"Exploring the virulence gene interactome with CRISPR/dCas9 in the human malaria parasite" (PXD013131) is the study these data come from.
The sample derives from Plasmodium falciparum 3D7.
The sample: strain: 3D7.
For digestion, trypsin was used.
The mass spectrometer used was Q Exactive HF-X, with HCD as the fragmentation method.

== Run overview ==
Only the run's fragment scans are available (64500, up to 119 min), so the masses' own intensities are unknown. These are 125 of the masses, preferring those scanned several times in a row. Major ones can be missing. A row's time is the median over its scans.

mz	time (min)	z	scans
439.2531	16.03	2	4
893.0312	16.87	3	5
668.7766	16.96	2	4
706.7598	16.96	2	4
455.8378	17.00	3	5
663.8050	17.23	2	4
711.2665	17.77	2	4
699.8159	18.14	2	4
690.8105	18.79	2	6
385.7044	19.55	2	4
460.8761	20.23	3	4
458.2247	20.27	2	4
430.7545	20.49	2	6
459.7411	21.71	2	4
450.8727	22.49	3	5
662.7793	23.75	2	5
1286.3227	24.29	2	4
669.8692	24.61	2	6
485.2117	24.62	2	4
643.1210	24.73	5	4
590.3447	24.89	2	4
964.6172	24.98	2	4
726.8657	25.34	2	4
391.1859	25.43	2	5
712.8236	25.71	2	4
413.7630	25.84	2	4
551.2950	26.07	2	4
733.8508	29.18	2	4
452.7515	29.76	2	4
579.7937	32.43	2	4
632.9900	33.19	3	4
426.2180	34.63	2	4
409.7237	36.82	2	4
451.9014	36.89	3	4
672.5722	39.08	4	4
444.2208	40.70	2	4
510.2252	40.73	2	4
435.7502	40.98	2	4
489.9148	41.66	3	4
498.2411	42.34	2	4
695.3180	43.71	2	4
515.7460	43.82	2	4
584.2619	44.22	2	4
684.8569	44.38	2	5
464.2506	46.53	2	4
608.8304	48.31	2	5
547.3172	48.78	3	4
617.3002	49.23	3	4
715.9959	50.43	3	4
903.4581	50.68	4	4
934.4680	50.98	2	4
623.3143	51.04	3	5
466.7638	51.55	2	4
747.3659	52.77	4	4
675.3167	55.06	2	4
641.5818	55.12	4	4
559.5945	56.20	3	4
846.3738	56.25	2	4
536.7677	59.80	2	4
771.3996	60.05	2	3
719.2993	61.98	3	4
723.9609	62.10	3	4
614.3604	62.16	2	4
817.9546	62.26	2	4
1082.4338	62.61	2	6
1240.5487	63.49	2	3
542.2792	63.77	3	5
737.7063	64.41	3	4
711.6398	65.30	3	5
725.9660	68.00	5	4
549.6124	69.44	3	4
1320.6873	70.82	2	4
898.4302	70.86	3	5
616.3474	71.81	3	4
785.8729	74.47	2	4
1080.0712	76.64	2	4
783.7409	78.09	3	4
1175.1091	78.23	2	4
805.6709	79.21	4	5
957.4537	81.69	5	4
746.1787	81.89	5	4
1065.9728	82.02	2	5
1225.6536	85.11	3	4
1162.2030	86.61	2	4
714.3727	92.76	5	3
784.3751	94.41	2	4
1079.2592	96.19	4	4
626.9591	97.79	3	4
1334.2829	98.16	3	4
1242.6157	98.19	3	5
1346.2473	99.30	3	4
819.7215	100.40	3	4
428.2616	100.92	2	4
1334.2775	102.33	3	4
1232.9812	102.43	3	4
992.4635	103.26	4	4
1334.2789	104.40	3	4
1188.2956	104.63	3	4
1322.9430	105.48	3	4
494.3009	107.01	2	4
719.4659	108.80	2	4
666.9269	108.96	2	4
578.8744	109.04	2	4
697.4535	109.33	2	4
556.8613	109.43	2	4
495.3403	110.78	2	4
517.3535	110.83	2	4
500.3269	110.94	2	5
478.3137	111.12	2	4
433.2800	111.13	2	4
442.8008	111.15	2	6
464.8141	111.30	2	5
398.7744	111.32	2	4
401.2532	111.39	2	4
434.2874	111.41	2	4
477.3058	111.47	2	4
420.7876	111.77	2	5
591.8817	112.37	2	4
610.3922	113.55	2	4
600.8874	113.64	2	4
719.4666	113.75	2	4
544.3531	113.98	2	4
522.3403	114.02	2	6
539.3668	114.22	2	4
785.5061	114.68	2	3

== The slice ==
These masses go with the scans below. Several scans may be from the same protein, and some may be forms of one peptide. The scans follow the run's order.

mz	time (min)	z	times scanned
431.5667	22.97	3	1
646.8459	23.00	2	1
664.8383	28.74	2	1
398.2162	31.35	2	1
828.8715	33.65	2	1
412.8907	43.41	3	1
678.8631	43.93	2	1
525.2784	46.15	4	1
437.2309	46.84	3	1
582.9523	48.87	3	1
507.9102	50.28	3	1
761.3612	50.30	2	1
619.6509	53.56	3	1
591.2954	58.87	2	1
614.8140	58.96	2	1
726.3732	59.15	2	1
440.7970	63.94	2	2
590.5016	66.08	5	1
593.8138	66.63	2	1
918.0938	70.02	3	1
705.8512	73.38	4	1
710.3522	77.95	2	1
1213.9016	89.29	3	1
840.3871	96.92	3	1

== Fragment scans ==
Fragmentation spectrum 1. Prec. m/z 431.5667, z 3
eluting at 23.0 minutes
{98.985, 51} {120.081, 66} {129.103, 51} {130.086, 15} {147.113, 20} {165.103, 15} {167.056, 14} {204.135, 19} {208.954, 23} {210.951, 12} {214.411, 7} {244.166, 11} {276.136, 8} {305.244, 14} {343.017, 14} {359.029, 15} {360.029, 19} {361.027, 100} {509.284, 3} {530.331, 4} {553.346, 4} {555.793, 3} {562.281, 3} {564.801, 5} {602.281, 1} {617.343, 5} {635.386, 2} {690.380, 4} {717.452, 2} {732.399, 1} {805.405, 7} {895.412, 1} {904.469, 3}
Identified fragments:
120.081 immonium F
129.103 y1-H2O
130.086 y1-NH3
147.113 y1
204.135 y2
276.136 b2
509.284 y9++
562.281 y5
564.801 y10-NH3++
690.380 y6
805.405 y7
904.469 y8
Call: FQIVDKDKDGK - confident, 99%
Protein: Endoplasmic reticulum-resident calcium binding protein (ERC, Q8IIR7)

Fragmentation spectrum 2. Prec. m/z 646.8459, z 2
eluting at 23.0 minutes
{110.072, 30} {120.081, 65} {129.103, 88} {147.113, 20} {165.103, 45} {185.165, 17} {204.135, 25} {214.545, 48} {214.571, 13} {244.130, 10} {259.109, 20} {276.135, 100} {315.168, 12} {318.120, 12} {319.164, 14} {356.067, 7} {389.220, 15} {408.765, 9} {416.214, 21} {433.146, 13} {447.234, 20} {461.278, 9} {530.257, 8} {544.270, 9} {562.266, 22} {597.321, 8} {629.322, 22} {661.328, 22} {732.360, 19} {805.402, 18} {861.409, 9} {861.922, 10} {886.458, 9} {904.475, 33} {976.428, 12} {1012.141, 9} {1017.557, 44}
The same neutral mass as scan 1, in a different charge state and at about the same time. Shared peaks include scan 1's b2, y1, y2, y7 and y8.
Identified fragments:
120.081 immonium F
129.103 y1-H2O
147.113 y1
204.135 y2
244.130 internal DK
259.109 b2-NH3
276.135 b2
319.164 y3
389.220 b3
544.270 y5-H2O
805.402 y7
886.458 y8-H2O
904.475 y8
1017.557 y9
Call: FQIVDKDKDGK - confident, 99%
Protein: Endoplasmic reticulum-resident calcium binding protein (ERC, Q8IIR7)

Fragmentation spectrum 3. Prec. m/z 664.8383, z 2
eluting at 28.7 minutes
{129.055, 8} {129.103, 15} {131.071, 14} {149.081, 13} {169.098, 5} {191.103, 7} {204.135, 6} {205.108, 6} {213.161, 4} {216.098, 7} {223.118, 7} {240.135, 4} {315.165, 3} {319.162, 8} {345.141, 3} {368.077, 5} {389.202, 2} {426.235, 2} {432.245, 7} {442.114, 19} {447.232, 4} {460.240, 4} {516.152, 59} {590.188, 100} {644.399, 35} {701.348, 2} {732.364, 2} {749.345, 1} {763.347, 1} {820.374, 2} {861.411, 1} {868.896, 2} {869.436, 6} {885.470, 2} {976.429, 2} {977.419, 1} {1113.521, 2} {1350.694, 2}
Identified fragments:
191.103 y2
216.098 b2
345.141 b3
460.240 y5
701.348 b6
869.436 b8
885.470 y9
Call: NTEVKEPAPATTA - fairly confident, 90%
Protein: Early transcribed membrane protein 14.1 (PF3D7_1401400, Q7KQM5)

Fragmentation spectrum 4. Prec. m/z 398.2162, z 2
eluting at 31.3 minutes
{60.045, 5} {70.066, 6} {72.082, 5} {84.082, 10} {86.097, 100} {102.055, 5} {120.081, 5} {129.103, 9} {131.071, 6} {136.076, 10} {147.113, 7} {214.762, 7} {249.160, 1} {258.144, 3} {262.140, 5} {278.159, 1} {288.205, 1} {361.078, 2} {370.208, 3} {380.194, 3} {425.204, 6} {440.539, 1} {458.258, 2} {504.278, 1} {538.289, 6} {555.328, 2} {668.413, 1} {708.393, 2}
Identified fragments:
60.045 a1
84.082 immonium K-NH3
86.097 immonium L/I
129.103 y1-H2O
136.076 immonium Y
147.113 y1
258.144 b3
262.140 y2
425.204 y3
538.289 y4
708.393 y6
Call: SGILYDK - tentative, 45% / SGLIYDK - tentative, 45%
Protein: Glutamate dehydrogenase, putative (PF3D7_0802000, Q8IAM0)

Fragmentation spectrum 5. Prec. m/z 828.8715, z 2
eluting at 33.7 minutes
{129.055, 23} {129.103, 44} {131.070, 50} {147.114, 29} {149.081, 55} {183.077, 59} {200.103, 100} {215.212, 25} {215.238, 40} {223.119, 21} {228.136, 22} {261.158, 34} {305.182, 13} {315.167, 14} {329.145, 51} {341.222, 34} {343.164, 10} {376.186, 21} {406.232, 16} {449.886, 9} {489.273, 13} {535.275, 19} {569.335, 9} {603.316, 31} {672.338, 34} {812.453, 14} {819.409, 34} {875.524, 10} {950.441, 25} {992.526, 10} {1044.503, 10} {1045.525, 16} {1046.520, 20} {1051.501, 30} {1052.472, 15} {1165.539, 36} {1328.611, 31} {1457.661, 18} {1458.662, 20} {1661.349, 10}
Identified fragments:
129.103 y1-H2O
147.114 y1
183.077 b2-NH3
200.103 b2
305.182 y3
329.145 b3
406.232 y4
535.275 y5
672.338 y6
819.409 y7
950.441 y8
1051.501 y9
1165.539 y10
1328.611 y11
1457.661 y12
1458.662 y12 13C
Call: AQEYNTMFHETSAK - confident, 99%
Protein: Ras-related protein Rab-6 (PF3D7_1144900, Q8IHR8)

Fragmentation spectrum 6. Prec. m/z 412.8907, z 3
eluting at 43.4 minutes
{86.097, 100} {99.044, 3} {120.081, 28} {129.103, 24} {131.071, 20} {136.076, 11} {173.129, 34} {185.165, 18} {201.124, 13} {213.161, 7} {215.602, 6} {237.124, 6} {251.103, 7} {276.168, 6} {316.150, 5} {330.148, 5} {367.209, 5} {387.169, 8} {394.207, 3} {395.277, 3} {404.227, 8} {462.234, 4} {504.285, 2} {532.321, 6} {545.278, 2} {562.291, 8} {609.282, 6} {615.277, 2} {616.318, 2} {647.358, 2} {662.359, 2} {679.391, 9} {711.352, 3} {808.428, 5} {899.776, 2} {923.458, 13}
Identified fragments:
86.097 immonium L/I
120.081 immonium F
173.129 a2
201.124 b2
276.168 y2
316.150 internal SLD
404.227 y3
462.234 y7++
532.321 y4
562.291 y9++
662.359 y5-NH3
679.391 y5
808.428 y6
923.458 y7
Call: ISLDEFKQTR - confident, 99%
Protein: Endoplasmic reticulum-resident calcium binding protein (ERC, Q8IIR7)

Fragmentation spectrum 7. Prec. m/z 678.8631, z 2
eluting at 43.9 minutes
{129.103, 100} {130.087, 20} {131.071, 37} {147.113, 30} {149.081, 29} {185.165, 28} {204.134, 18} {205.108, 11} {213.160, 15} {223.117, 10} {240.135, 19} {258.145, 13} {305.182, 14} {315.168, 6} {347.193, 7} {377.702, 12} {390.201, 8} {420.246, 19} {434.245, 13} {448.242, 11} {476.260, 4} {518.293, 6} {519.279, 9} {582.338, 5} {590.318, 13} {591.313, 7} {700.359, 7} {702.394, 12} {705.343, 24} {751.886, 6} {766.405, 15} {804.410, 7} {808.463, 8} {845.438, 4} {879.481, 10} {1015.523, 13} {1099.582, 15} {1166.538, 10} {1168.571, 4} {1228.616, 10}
Identified fragments:
129.103 y1-H2O
130.087 y1-NH3
147.113 y1
204.134 y2
240.135 b2-H2O
258.145 b2
305.182 y3
315.168 b3
518.293 y5
591.313 b5
766.405 y7
879.481 y8
1099.582 y10
1228.616 y11
Call: KEGYITFNVTGK - confident, 99%
Protein: Rhoptry protein, putative (PF3D7_0721400, Q8IBN7)

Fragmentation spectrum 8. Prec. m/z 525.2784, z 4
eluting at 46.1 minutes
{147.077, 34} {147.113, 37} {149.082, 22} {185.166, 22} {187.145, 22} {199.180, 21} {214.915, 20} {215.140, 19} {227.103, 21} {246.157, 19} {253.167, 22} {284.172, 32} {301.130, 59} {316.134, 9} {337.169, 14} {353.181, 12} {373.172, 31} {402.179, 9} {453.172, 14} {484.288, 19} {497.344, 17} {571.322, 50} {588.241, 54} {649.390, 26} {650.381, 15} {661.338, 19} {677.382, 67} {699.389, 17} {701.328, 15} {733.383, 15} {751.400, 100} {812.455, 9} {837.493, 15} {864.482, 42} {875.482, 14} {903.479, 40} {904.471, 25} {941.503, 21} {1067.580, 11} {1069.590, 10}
Identified fragments:
147.113 y1
284.172 y2
301.130 b2
402.179 b3
484.288 y4
571.322 y5
588.241 b5
699.389 y12++
701.328 b6
812.455 y7
941.503 y8
1069.590 y9
Call: YHTEGINTLKEQLSSLHK - confident, 99%
Protein: Uncharacterized protein (PF3D7_0811600, Q8IAV1)

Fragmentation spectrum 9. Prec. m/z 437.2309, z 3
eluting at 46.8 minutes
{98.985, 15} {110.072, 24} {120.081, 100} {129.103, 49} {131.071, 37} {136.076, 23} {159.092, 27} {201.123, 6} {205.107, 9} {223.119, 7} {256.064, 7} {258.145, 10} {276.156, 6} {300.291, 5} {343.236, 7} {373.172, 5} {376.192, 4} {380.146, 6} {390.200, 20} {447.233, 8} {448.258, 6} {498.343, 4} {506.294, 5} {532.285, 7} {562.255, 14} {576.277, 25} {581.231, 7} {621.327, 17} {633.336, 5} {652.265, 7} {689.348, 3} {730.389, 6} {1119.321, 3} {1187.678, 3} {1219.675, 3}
Identified fragments:
129.103 y1-H2O
136.076 immonium Y
159.092 immonium W
258.145 y2-H2O
276.156 y2
343.236 b3
373.172 y3-NH3
380.146 internal TYD
390.200 y3
506.294 b4
576.277 y4
621.327 b5
Call: KITYDLWNEK - confident, 99%
Protein: Endoplasmic reticulum-resident calcium binding protein (ERC, Q8IIR7)

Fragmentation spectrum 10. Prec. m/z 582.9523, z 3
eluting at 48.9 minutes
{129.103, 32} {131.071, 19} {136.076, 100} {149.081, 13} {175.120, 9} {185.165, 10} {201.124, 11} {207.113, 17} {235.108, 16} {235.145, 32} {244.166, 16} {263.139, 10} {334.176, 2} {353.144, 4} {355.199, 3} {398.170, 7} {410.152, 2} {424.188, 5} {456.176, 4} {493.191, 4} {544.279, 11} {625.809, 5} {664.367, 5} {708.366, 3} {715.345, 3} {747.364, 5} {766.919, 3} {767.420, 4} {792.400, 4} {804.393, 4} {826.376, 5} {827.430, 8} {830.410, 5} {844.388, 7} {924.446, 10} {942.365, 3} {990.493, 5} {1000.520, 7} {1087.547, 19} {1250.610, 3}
Identified fragments:
129.103 y1-H2O
136.076 immonium Y
207.113 internal YA-CO
235.108 internal YA
235.145 a2
244.166 y2
263.139 b2
334.176 b3
355.199 y3-H2O
398.170 internal YAY
424.188 internal YYP
544.279 y8++
625.809 y9++
664.367 y5
715.345 internal PYYYK
827.430 y6
844.388 internal PYYYKE
990.493 y7
1087.547 y8
1250.610 y9
Call: VYAYYPYYYKEPK - confident, 99%
Protein: Rhoptry protein, putative (PF3D7_0721400, Q8IBN7)

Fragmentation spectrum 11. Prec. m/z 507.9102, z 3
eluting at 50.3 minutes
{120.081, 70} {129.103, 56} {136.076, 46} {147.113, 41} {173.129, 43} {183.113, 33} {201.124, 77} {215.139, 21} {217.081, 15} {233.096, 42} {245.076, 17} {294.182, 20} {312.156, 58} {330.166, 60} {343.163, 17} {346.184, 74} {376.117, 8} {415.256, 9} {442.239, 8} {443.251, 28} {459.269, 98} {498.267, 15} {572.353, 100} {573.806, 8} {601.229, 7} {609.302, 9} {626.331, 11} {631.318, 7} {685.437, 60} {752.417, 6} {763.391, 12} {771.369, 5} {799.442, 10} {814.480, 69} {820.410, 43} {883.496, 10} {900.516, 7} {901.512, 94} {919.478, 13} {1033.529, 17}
Identified fragments:
120.081 immonium F
129.103 y1-H2O
147.113 y1
233.096 a2
294.182 y2
343.163 internal DIN
376.117 b3
498.267 y4
573.806 y10++
609.302 y5-NH3
626.331 y5
631.318 y11++
763.391 y6
820.410 y7
919.478 y8
1033.529 y9
Call: MEDINVGHQGFFK - confident, 99%
Protein: Uncharacterized protein (PF3D7_0811600, Q8IAV1)
Probable co-eluting peptide: ISELLIGNR (2+), giving b2 201.124, b3 330.166, y3 346.184, b4 443.251, y4 459.269, y5 572.353, y6 685.437, y7 814.480, y8 901.512

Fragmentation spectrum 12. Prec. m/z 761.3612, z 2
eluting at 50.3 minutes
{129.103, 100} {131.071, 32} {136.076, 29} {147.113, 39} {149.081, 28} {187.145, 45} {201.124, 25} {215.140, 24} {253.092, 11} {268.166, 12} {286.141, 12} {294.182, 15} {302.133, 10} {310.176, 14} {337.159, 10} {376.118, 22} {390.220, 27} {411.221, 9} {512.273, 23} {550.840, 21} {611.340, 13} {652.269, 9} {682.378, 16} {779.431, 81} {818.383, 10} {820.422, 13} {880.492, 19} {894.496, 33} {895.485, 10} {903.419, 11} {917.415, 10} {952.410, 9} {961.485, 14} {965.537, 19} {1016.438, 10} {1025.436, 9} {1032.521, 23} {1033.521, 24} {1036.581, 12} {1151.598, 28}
Same neutral mass as scan 11, in a different charge state and at about the same time. Recurring here: that scan's b3, y1, y2 and y9.
Identified fragments:
129.103 y1-H2O
147.113 y1
294.182 y2
376.118 b3
1033.521 y9
Call: MEDINVGHQGFFK - fairly confident, 90%
Protein: Uncharacterized protein (PF3D7_0811600, Q8IAV1)

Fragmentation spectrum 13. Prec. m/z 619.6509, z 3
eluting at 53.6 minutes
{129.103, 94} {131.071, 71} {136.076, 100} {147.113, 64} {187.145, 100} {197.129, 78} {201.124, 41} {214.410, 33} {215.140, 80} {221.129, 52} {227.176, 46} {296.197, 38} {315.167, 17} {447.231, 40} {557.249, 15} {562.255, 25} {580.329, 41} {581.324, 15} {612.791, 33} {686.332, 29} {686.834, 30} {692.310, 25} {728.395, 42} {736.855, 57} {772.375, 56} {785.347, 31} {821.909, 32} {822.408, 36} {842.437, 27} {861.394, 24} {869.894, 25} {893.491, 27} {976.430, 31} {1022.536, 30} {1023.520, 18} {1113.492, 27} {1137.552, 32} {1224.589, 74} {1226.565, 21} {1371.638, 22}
Identified fragments:
129.103 y1-H2O
136.076 immonium Y
147.113 y1
187.145 a2
197.129 b2-H2O
201.124 internal TV
215.140 b2
296.197 b3-H2O
686.332 y11++
686.834 y11++ 13C
736.855 y12++
772.375 y13++
821.909 y14++
822.408 y14++ 13C
893.491 y7
1022.536 y8
1137.552 y9
1224.589 y10
Call: ITVATFSDEEAIRYNK - confident, 99%
Protein: Rhoptry protein, putative (PF3D7_0721400, Q8IBN7)

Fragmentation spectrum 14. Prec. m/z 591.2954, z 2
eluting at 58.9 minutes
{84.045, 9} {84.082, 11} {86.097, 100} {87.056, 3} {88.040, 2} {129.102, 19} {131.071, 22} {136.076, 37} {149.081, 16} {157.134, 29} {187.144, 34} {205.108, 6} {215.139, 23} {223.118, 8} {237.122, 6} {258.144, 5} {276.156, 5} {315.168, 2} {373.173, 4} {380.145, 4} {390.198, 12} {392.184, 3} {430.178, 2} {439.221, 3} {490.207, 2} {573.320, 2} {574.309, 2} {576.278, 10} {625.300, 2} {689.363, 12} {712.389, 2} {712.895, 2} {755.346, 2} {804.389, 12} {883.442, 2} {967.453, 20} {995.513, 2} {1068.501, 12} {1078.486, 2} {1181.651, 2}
Compared with scan 9, this peptide measures about 128.09 Da lighter. The peaks in common include scan 9's y2, y3 and y4. Moved by the same mass: scan 9's b3 to 215.139 (b2 here).
Identified fragments:
84.045 immonium E-H2O
84.082 immonium K-NH3
86.097 immonium L/I
87.056 immonium N
88.040 immonium D
129.102 y1-H2O
136.076 immonium Y
187.144 a2
215.139 b2
258.144 y2-H2O
276.156 y2
373.173 y3-NH3
380.145 internal TYD
390.198 y3
392.184 internal YDL
576.278 y4
689.363 y5
804.389 y6
967.453 y7
1068.501 y8
Call: ITYDLWNEK - confident, 99%
Protein: Endoplasmic reticulum-resident calcium binding protein (ERC, Q8IIR7)

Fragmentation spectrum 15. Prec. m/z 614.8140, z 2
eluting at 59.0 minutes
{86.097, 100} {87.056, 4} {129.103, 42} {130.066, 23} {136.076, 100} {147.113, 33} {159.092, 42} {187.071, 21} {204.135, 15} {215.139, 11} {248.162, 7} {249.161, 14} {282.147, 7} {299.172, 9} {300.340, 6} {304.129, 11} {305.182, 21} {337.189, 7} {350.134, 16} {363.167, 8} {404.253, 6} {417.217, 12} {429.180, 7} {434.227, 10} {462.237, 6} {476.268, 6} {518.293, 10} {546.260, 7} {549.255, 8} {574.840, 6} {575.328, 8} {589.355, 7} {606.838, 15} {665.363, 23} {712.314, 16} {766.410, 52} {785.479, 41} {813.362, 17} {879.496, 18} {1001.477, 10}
Relative to scan 7, the neutral mass is about 128.10 Da lighter. The peaks in common include scan 7's y1, y2, y3, y5, y7 and y8. Shifted by that mass: that scan's b3 to 187.071 (b2 here).
Identified fragments:
86.097 immonium L/I
87.056 immonium N
129.103 y1-H2O
136.076 immonium Y
147.113 y1
187.071 b2
204.135 y2
215.139 internal IT
305.182 y3
350.134 b3
363.167 internal TFN
404.253 y4
462.237 internal TFNV
518.293 y5
546.260 b5-H2O
665.363 y6
766.410 y7
879.496 y8
Call: EGYITFNVTGK - confident, 99%
Protein: Rhoptry protein, putative (PF3D7_0721400, Q8IBN7)

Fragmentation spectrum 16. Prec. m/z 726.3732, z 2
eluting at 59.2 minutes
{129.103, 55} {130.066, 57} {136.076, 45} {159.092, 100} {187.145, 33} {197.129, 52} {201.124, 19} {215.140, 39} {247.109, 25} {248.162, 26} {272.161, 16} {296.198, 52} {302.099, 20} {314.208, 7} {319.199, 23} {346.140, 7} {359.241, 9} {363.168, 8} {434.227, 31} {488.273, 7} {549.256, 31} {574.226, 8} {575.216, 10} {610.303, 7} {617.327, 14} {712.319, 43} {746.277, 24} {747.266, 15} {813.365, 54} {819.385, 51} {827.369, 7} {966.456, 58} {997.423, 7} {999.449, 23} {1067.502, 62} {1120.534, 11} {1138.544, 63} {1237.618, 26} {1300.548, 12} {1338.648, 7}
Relative to scan 13, this peptide measures about 405.20 Da lighter. The peaks in common include scan 13's b2. Shifted by that mass: scan 13's y8 to 617.327 (y5 here), y10 to 819.385 (y7 here).
Identified fragments:
187.145 a2
197.129 b2-H2O
201.124 internal TV
215.140 b2
272.161 internal TVA
296.198 b3-H2O
314.208 b3
359.241 y3
610.303 y11-H2O++
617.327 y5
819.385 y7
966.456 y8
1067.502 y9
1120.534 y10-H2O
1138.544 y10
1237.618 y11
1338.648 y12
Call: ITVATFSDEEAIR - confident, 99%
Protein: Rhoptry protein, putative (PF3D7_0721400, Q8IBN7)

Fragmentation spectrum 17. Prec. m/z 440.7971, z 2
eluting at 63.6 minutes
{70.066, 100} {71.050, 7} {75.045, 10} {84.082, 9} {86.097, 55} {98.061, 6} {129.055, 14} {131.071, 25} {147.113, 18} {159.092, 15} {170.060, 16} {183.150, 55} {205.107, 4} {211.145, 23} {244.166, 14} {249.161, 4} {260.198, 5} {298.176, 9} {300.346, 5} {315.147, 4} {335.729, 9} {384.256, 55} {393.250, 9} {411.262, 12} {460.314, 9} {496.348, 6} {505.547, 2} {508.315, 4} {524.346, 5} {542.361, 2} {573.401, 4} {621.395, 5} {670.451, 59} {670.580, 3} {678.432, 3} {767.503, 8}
Identified fragments: no ion series assigned
Call: unidentified

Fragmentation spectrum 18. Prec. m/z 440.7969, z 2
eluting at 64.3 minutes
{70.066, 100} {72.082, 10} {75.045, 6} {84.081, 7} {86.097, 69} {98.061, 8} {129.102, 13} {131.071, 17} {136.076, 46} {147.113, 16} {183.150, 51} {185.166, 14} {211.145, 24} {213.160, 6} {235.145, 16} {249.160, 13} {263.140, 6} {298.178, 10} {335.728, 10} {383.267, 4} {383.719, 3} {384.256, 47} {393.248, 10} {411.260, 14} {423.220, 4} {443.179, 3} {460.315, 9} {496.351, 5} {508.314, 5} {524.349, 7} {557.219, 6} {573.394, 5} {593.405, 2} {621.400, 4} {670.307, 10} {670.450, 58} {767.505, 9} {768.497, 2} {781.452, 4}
Identified fragments:
70.066 immonium P
72.082 immonium V
84.081 immonium K-NH3
86.097 immonium L/I
129.102 y1-H2O
147.113 y1
185.166 a2
213.160 b2
508.314 b5
593.405 a6
621.400 b6
Call: VIPPTLLK - tentative, 40%
Protein: Glutamate dehydrogenase, putative (PF3D7_0802000, Q8IAM0), if the peptide is right

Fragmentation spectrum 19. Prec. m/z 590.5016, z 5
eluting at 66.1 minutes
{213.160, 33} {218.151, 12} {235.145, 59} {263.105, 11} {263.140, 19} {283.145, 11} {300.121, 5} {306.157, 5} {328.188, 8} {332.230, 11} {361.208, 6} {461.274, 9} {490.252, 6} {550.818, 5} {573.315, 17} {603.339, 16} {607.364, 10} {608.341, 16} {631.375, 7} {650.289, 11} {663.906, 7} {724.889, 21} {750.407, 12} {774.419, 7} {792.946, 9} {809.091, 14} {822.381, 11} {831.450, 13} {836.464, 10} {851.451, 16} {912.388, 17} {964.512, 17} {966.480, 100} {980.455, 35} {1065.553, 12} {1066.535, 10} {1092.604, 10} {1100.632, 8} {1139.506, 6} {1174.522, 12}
Identified fragments:
235.145 a2
263.140 b2
306.157 internal PAH
332.230 y3
461.274 y4
603.339 y10++
608.341 y5
724.889 y12++
774.419 y13++
831.450 y14++
964.512 y8
1092.604 y9
1174.522 b11
Call: VYFDPAHESGAINVNEIKENIFEGKK - fairly confident, 90%
Protein: Endoplasmic reticulum-resident calcium binding protein (ERC, Q8IIR7)
Probable co-eluting peptide: LVDTFLEDVK (2+), giving b2 213.160, b3 328.188, y3 361.208, y4 490.252, y6 750.407, y7 851.451, y8 966.480, y9 1065.553

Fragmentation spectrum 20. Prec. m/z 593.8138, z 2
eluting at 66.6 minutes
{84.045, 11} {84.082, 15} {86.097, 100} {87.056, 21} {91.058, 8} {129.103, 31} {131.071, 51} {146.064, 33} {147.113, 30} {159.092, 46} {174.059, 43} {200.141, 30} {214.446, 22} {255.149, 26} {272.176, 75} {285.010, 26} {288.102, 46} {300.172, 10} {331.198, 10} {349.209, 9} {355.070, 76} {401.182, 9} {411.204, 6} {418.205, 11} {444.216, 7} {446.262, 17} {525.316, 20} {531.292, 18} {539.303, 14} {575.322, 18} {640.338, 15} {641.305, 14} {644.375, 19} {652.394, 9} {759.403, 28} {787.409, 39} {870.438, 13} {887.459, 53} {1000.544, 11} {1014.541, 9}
Identified fragments:
84.045 immonium E-H2O
86.097 immonium L/I
87.056 immonium N
159.092 immonium W
272.176 a2
300.172 b2
401.182 y3-NH3
411.204 b3-NH3
418.205 y3
531.292 y4
644.375 y5
759.403 y6
870.438 y7-NH3
887.459 y7
1000.544 y8
Call: WIQDILNER - confident, 99%
Protein: Ras-related protein Rab-6 (PF3D7_1144900, Q8IHR8)

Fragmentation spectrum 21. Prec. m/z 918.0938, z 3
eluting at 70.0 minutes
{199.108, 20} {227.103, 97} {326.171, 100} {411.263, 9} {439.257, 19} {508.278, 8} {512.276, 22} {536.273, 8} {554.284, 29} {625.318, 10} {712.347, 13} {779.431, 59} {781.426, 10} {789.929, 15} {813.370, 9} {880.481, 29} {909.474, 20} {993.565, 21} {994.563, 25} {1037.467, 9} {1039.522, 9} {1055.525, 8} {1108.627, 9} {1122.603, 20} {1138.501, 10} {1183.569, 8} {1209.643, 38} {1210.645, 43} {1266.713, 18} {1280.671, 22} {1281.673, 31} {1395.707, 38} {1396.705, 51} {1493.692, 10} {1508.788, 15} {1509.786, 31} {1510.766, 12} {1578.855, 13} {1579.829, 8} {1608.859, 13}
Identified fragments:
813.370 y20+++
1037.467 y8
1138.501 y9
1183.569 b10
1396.705 b12
Call: NSIHNLNLYNVNSMTFDSYYTNK - tentative, 60%
Protein: SANT domain-containing protein (PF3D7_1225200, Q8I5G5), if the peptide is right

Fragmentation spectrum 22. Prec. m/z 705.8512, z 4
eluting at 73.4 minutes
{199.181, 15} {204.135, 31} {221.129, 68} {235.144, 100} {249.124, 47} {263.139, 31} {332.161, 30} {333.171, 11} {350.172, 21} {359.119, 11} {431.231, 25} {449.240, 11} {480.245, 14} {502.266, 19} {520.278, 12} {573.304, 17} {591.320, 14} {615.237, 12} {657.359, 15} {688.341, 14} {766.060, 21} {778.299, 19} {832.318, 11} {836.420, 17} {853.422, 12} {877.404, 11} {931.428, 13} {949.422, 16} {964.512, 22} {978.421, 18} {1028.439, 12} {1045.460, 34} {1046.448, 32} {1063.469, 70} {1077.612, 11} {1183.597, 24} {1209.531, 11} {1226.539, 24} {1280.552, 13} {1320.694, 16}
Relative to scan 19, this peptide measures about 128.10 Da lighter. Shared peaks include that scan's b2. Moved by the same mass: scan 19's b11 to 1046.448 (b9 here), y3 to 204.135 (y2 here), y4 to 333.171 (y3 here), y5 to 480.245 (y4 here), y8 to 836.420 (y7 here).
Identified fragments:
204.135 y2
235.144 a2
263.139 b2
333.171 y3
480.245 y4
573.304 y15+++
766.060 y21+++
836.420 y7
853.422 y23+++
964.512 y8
1028.439 b9-H2O
1046.448 b9
1077.612 y9
1320.694 y11
Call: VYFDPAHESGAINVNEIKENIFEGK - fairly confident, 90%
Protein: Endoplasmic reticulum-resident calcium binding protein (ERC, Q8IIR7)

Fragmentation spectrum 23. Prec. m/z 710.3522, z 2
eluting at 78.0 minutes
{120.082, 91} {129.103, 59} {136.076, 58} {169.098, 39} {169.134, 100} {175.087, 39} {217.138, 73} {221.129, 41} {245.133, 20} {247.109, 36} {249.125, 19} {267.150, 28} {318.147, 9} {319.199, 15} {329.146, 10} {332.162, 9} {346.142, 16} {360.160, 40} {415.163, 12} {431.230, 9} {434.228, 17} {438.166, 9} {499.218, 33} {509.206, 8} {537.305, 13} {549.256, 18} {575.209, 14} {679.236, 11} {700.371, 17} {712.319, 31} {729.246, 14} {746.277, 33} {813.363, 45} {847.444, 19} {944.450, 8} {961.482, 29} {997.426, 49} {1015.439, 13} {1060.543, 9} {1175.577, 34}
Identified fragments:
120.082 immonium F
129.103 y1-H2O
136.076 immonium Y
217.138 a2
245.133 b2
329.146 internal DVN
332.162 a3
346.142 internal MDV
360.160 b3
537.305 y4
700.371 y5
847.444 y6
944.450 y7-NH3
961.482 y7
1060.543 y8
1175.577 y9
Call: LMDVNFYNYIK - confident, 99%
Protein: Glutamate dehydrogenase, putative (PF3D7_0802000, Q8IAM0)

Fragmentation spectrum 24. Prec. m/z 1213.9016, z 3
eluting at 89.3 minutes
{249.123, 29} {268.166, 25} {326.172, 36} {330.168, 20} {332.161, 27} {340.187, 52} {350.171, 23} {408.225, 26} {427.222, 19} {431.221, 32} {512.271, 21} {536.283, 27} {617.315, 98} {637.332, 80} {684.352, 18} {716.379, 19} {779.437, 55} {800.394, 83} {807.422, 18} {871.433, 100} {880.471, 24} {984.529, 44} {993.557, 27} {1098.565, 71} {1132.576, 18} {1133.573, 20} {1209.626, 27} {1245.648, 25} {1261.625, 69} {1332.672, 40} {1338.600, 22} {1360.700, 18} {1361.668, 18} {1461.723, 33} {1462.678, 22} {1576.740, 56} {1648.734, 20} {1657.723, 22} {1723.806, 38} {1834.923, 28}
Identified fragments:
408.225 y3
427.222 y7-H2O++
536.283 y4
637.332 y5
800.394 y6
871.433 y7
984.529 y8
1098.565 y9
1261.625 y10
1332.672 y11
1461.723 y12
1576.740 y13
1648.734 y28-NH3++
1723.806 y14
Call: IVISNNVNSYMHNSDNLFDEAYNLAYTQNFK as its M+1 isotope - leaning, 80%
Protein: Glutamate dehydrogenase, putative (PF3D7_0802000, Q8IAM0), if the peptide is right

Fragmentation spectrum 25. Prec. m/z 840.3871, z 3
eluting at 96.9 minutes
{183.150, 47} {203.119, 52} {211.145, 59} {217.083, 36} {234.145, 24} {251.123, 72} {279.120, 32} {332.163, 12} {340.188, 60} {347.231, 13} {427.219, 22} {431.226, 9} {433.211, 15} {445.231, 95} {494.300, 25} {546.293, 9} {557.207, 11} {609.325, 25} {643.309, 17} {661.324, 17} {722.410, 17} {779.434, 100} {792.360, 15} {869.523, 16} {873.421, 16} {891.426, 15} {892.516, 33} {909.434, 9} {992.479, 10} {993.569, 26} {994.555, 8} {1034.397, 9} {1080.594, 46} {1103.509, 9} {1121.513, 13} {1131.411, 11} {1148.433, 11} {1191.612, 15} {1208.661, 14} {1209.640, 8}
Identified fragments:
217.083 internal DT
234.145 y2
251.123 a2
279.120 b2
347.231 y3
433.211 internal GIDF
494.300 y4
557.207 b4
609.325 y5
722.410 y6
779.434 y7
892.516 y8
993.569 y9
1034.397 b8
1080.594 y10
1131.411 b9-NH3
1148.433 b9
1191.612 y11-NH3
1208.661 y11
Call: FMYDTFDNNYQSTIGIDFLSK - confident, 99%
Protein: Ras-related protein Rab-6 (PF3D7_1144900, Q8IHR8)

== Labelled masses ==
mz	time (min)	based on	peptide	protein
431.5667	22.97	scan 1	FQIVDKDKDGK	ERC
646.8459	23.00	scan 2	FQIVDKDKDGK	ERC
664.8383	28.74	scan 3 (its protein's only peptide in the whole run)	NTEVKEPAPATTA	Early transcribed membrane protein 14.1 (Q7KQM5) (rests on one peptide)
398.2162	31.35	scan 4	SGILYDK (I or L uncertain)	Glutamate dehydrogenase, putative (Q8IAM0)
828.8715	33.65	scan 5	AQEYNTMFHETSAK	Ras-related protein Rab-6 (Q8IHR8)
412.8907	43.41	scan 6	ISLDEFKQTR	ERC
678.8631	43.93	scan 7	KEGYITFNVTGK	Rhoptry protein, putative (Q8IBN7)
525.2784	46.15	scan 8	YHTEGINTLKEQLSSLHK	Uncharacterized protein (Q8IAV1)
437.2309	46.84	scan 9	KITYDLWNEK	ERC
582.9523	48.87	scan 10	VYAYYPYYYKEPK	Rhoptry protein, putative (Q8IBN7)
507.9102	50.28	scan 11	MEDINVGHQGFFK	Uncharacterized protein (Q8IAV1)
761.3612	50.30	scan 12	MEDINVGHQGFFK	Uncharacterized protein (Q8IAV1)
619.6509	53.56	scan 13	ITVATFSDEEAIRYNK	Rhoptry protein, putative (Q8IBN7)
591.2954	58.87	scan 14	ITYDLWNEK	ERC
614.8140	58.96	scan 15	EGYITFNVTGK	Rhoptry protein, putative (Q8IBN7)
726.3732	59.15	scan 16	ITVATFSDEEAIR	Rhoptry protein, putative (Q8IBN7)
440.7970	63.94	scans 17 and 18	VIPPTLLK (only a guess)	Glutamate dehydrogenase, putative (Q8IAM0), if the peptide is right
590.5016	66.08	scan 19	VYFDPAHESGAINVNEIKENIFEGKK	ERC
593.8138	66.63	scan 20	WIQDILNER	Ras-related protein Rab-6 (Q8IHR8)
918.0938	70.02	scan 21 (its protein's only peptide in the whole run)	NSIHNLNLYNVNSMTFDSYYTNK (uncertain)	SANT domain-containing protein (Q8I5G5), if the peptide is right (rests on one peptide)
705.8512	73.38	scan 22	VYFDPAHESGAINVNEIKENIFEGK	ERC
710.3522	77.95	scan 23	LMDVNFYNYIK	Glutamate dehydrogenase, putative (Q8IAM0)
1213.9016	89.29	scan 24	IVISNNVNSYMHNSDNLFDEAYNLAYTQNFK as its M+1 isotope (uncertain)	Glutamate dehydrogenase, putative (Q8IAM0), if the peptide is right
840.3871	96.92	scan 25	FMYDTFDNNYQSTIGIDFLSK	Ras-related protein Rab-6 (Q8IHR8)

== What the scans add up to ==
- Scans 1, 2, 6, 9, 14, 19 and 22: 6 peptides of Endoplasmic reticulum-resident calcium binding protein (ERC, Q8IIR7). These scans cover residues 144-154, 192-201 and 238-272 of its 343 residues.
- Scans 4 and 23: 2 peptides of Glutamate dehydrogenase, putative (PF3D7_0802000, Q8IAM0). These scans cover residues 198-208 and 1008-1014 of its 1397 residues. Scans 18 and 24 may belong here too.
- Scans 5, 20 and 25: 3 peptides of Ras-related protein Rab-6 (PF3D7_1144900, Q8IHR8). These scans cover residues 31-51, 105-113 and 143-156 of its 207 residues.
- Scans 7, 10, 13, 15 and 16: 5 peptides of Rhoptry protein, putative (PF3D7_0721400, Q8IBN7). These scans cover residues 88-103, 132-144 and 192-203 of its 214 residues.
- Scans 8, 11 and 12: 2 peptides of Uncharacterized protein (PF3D7_0811600, Q8IAV1). These scans cover residues 360-372 and 753-770 of its 1210 residues.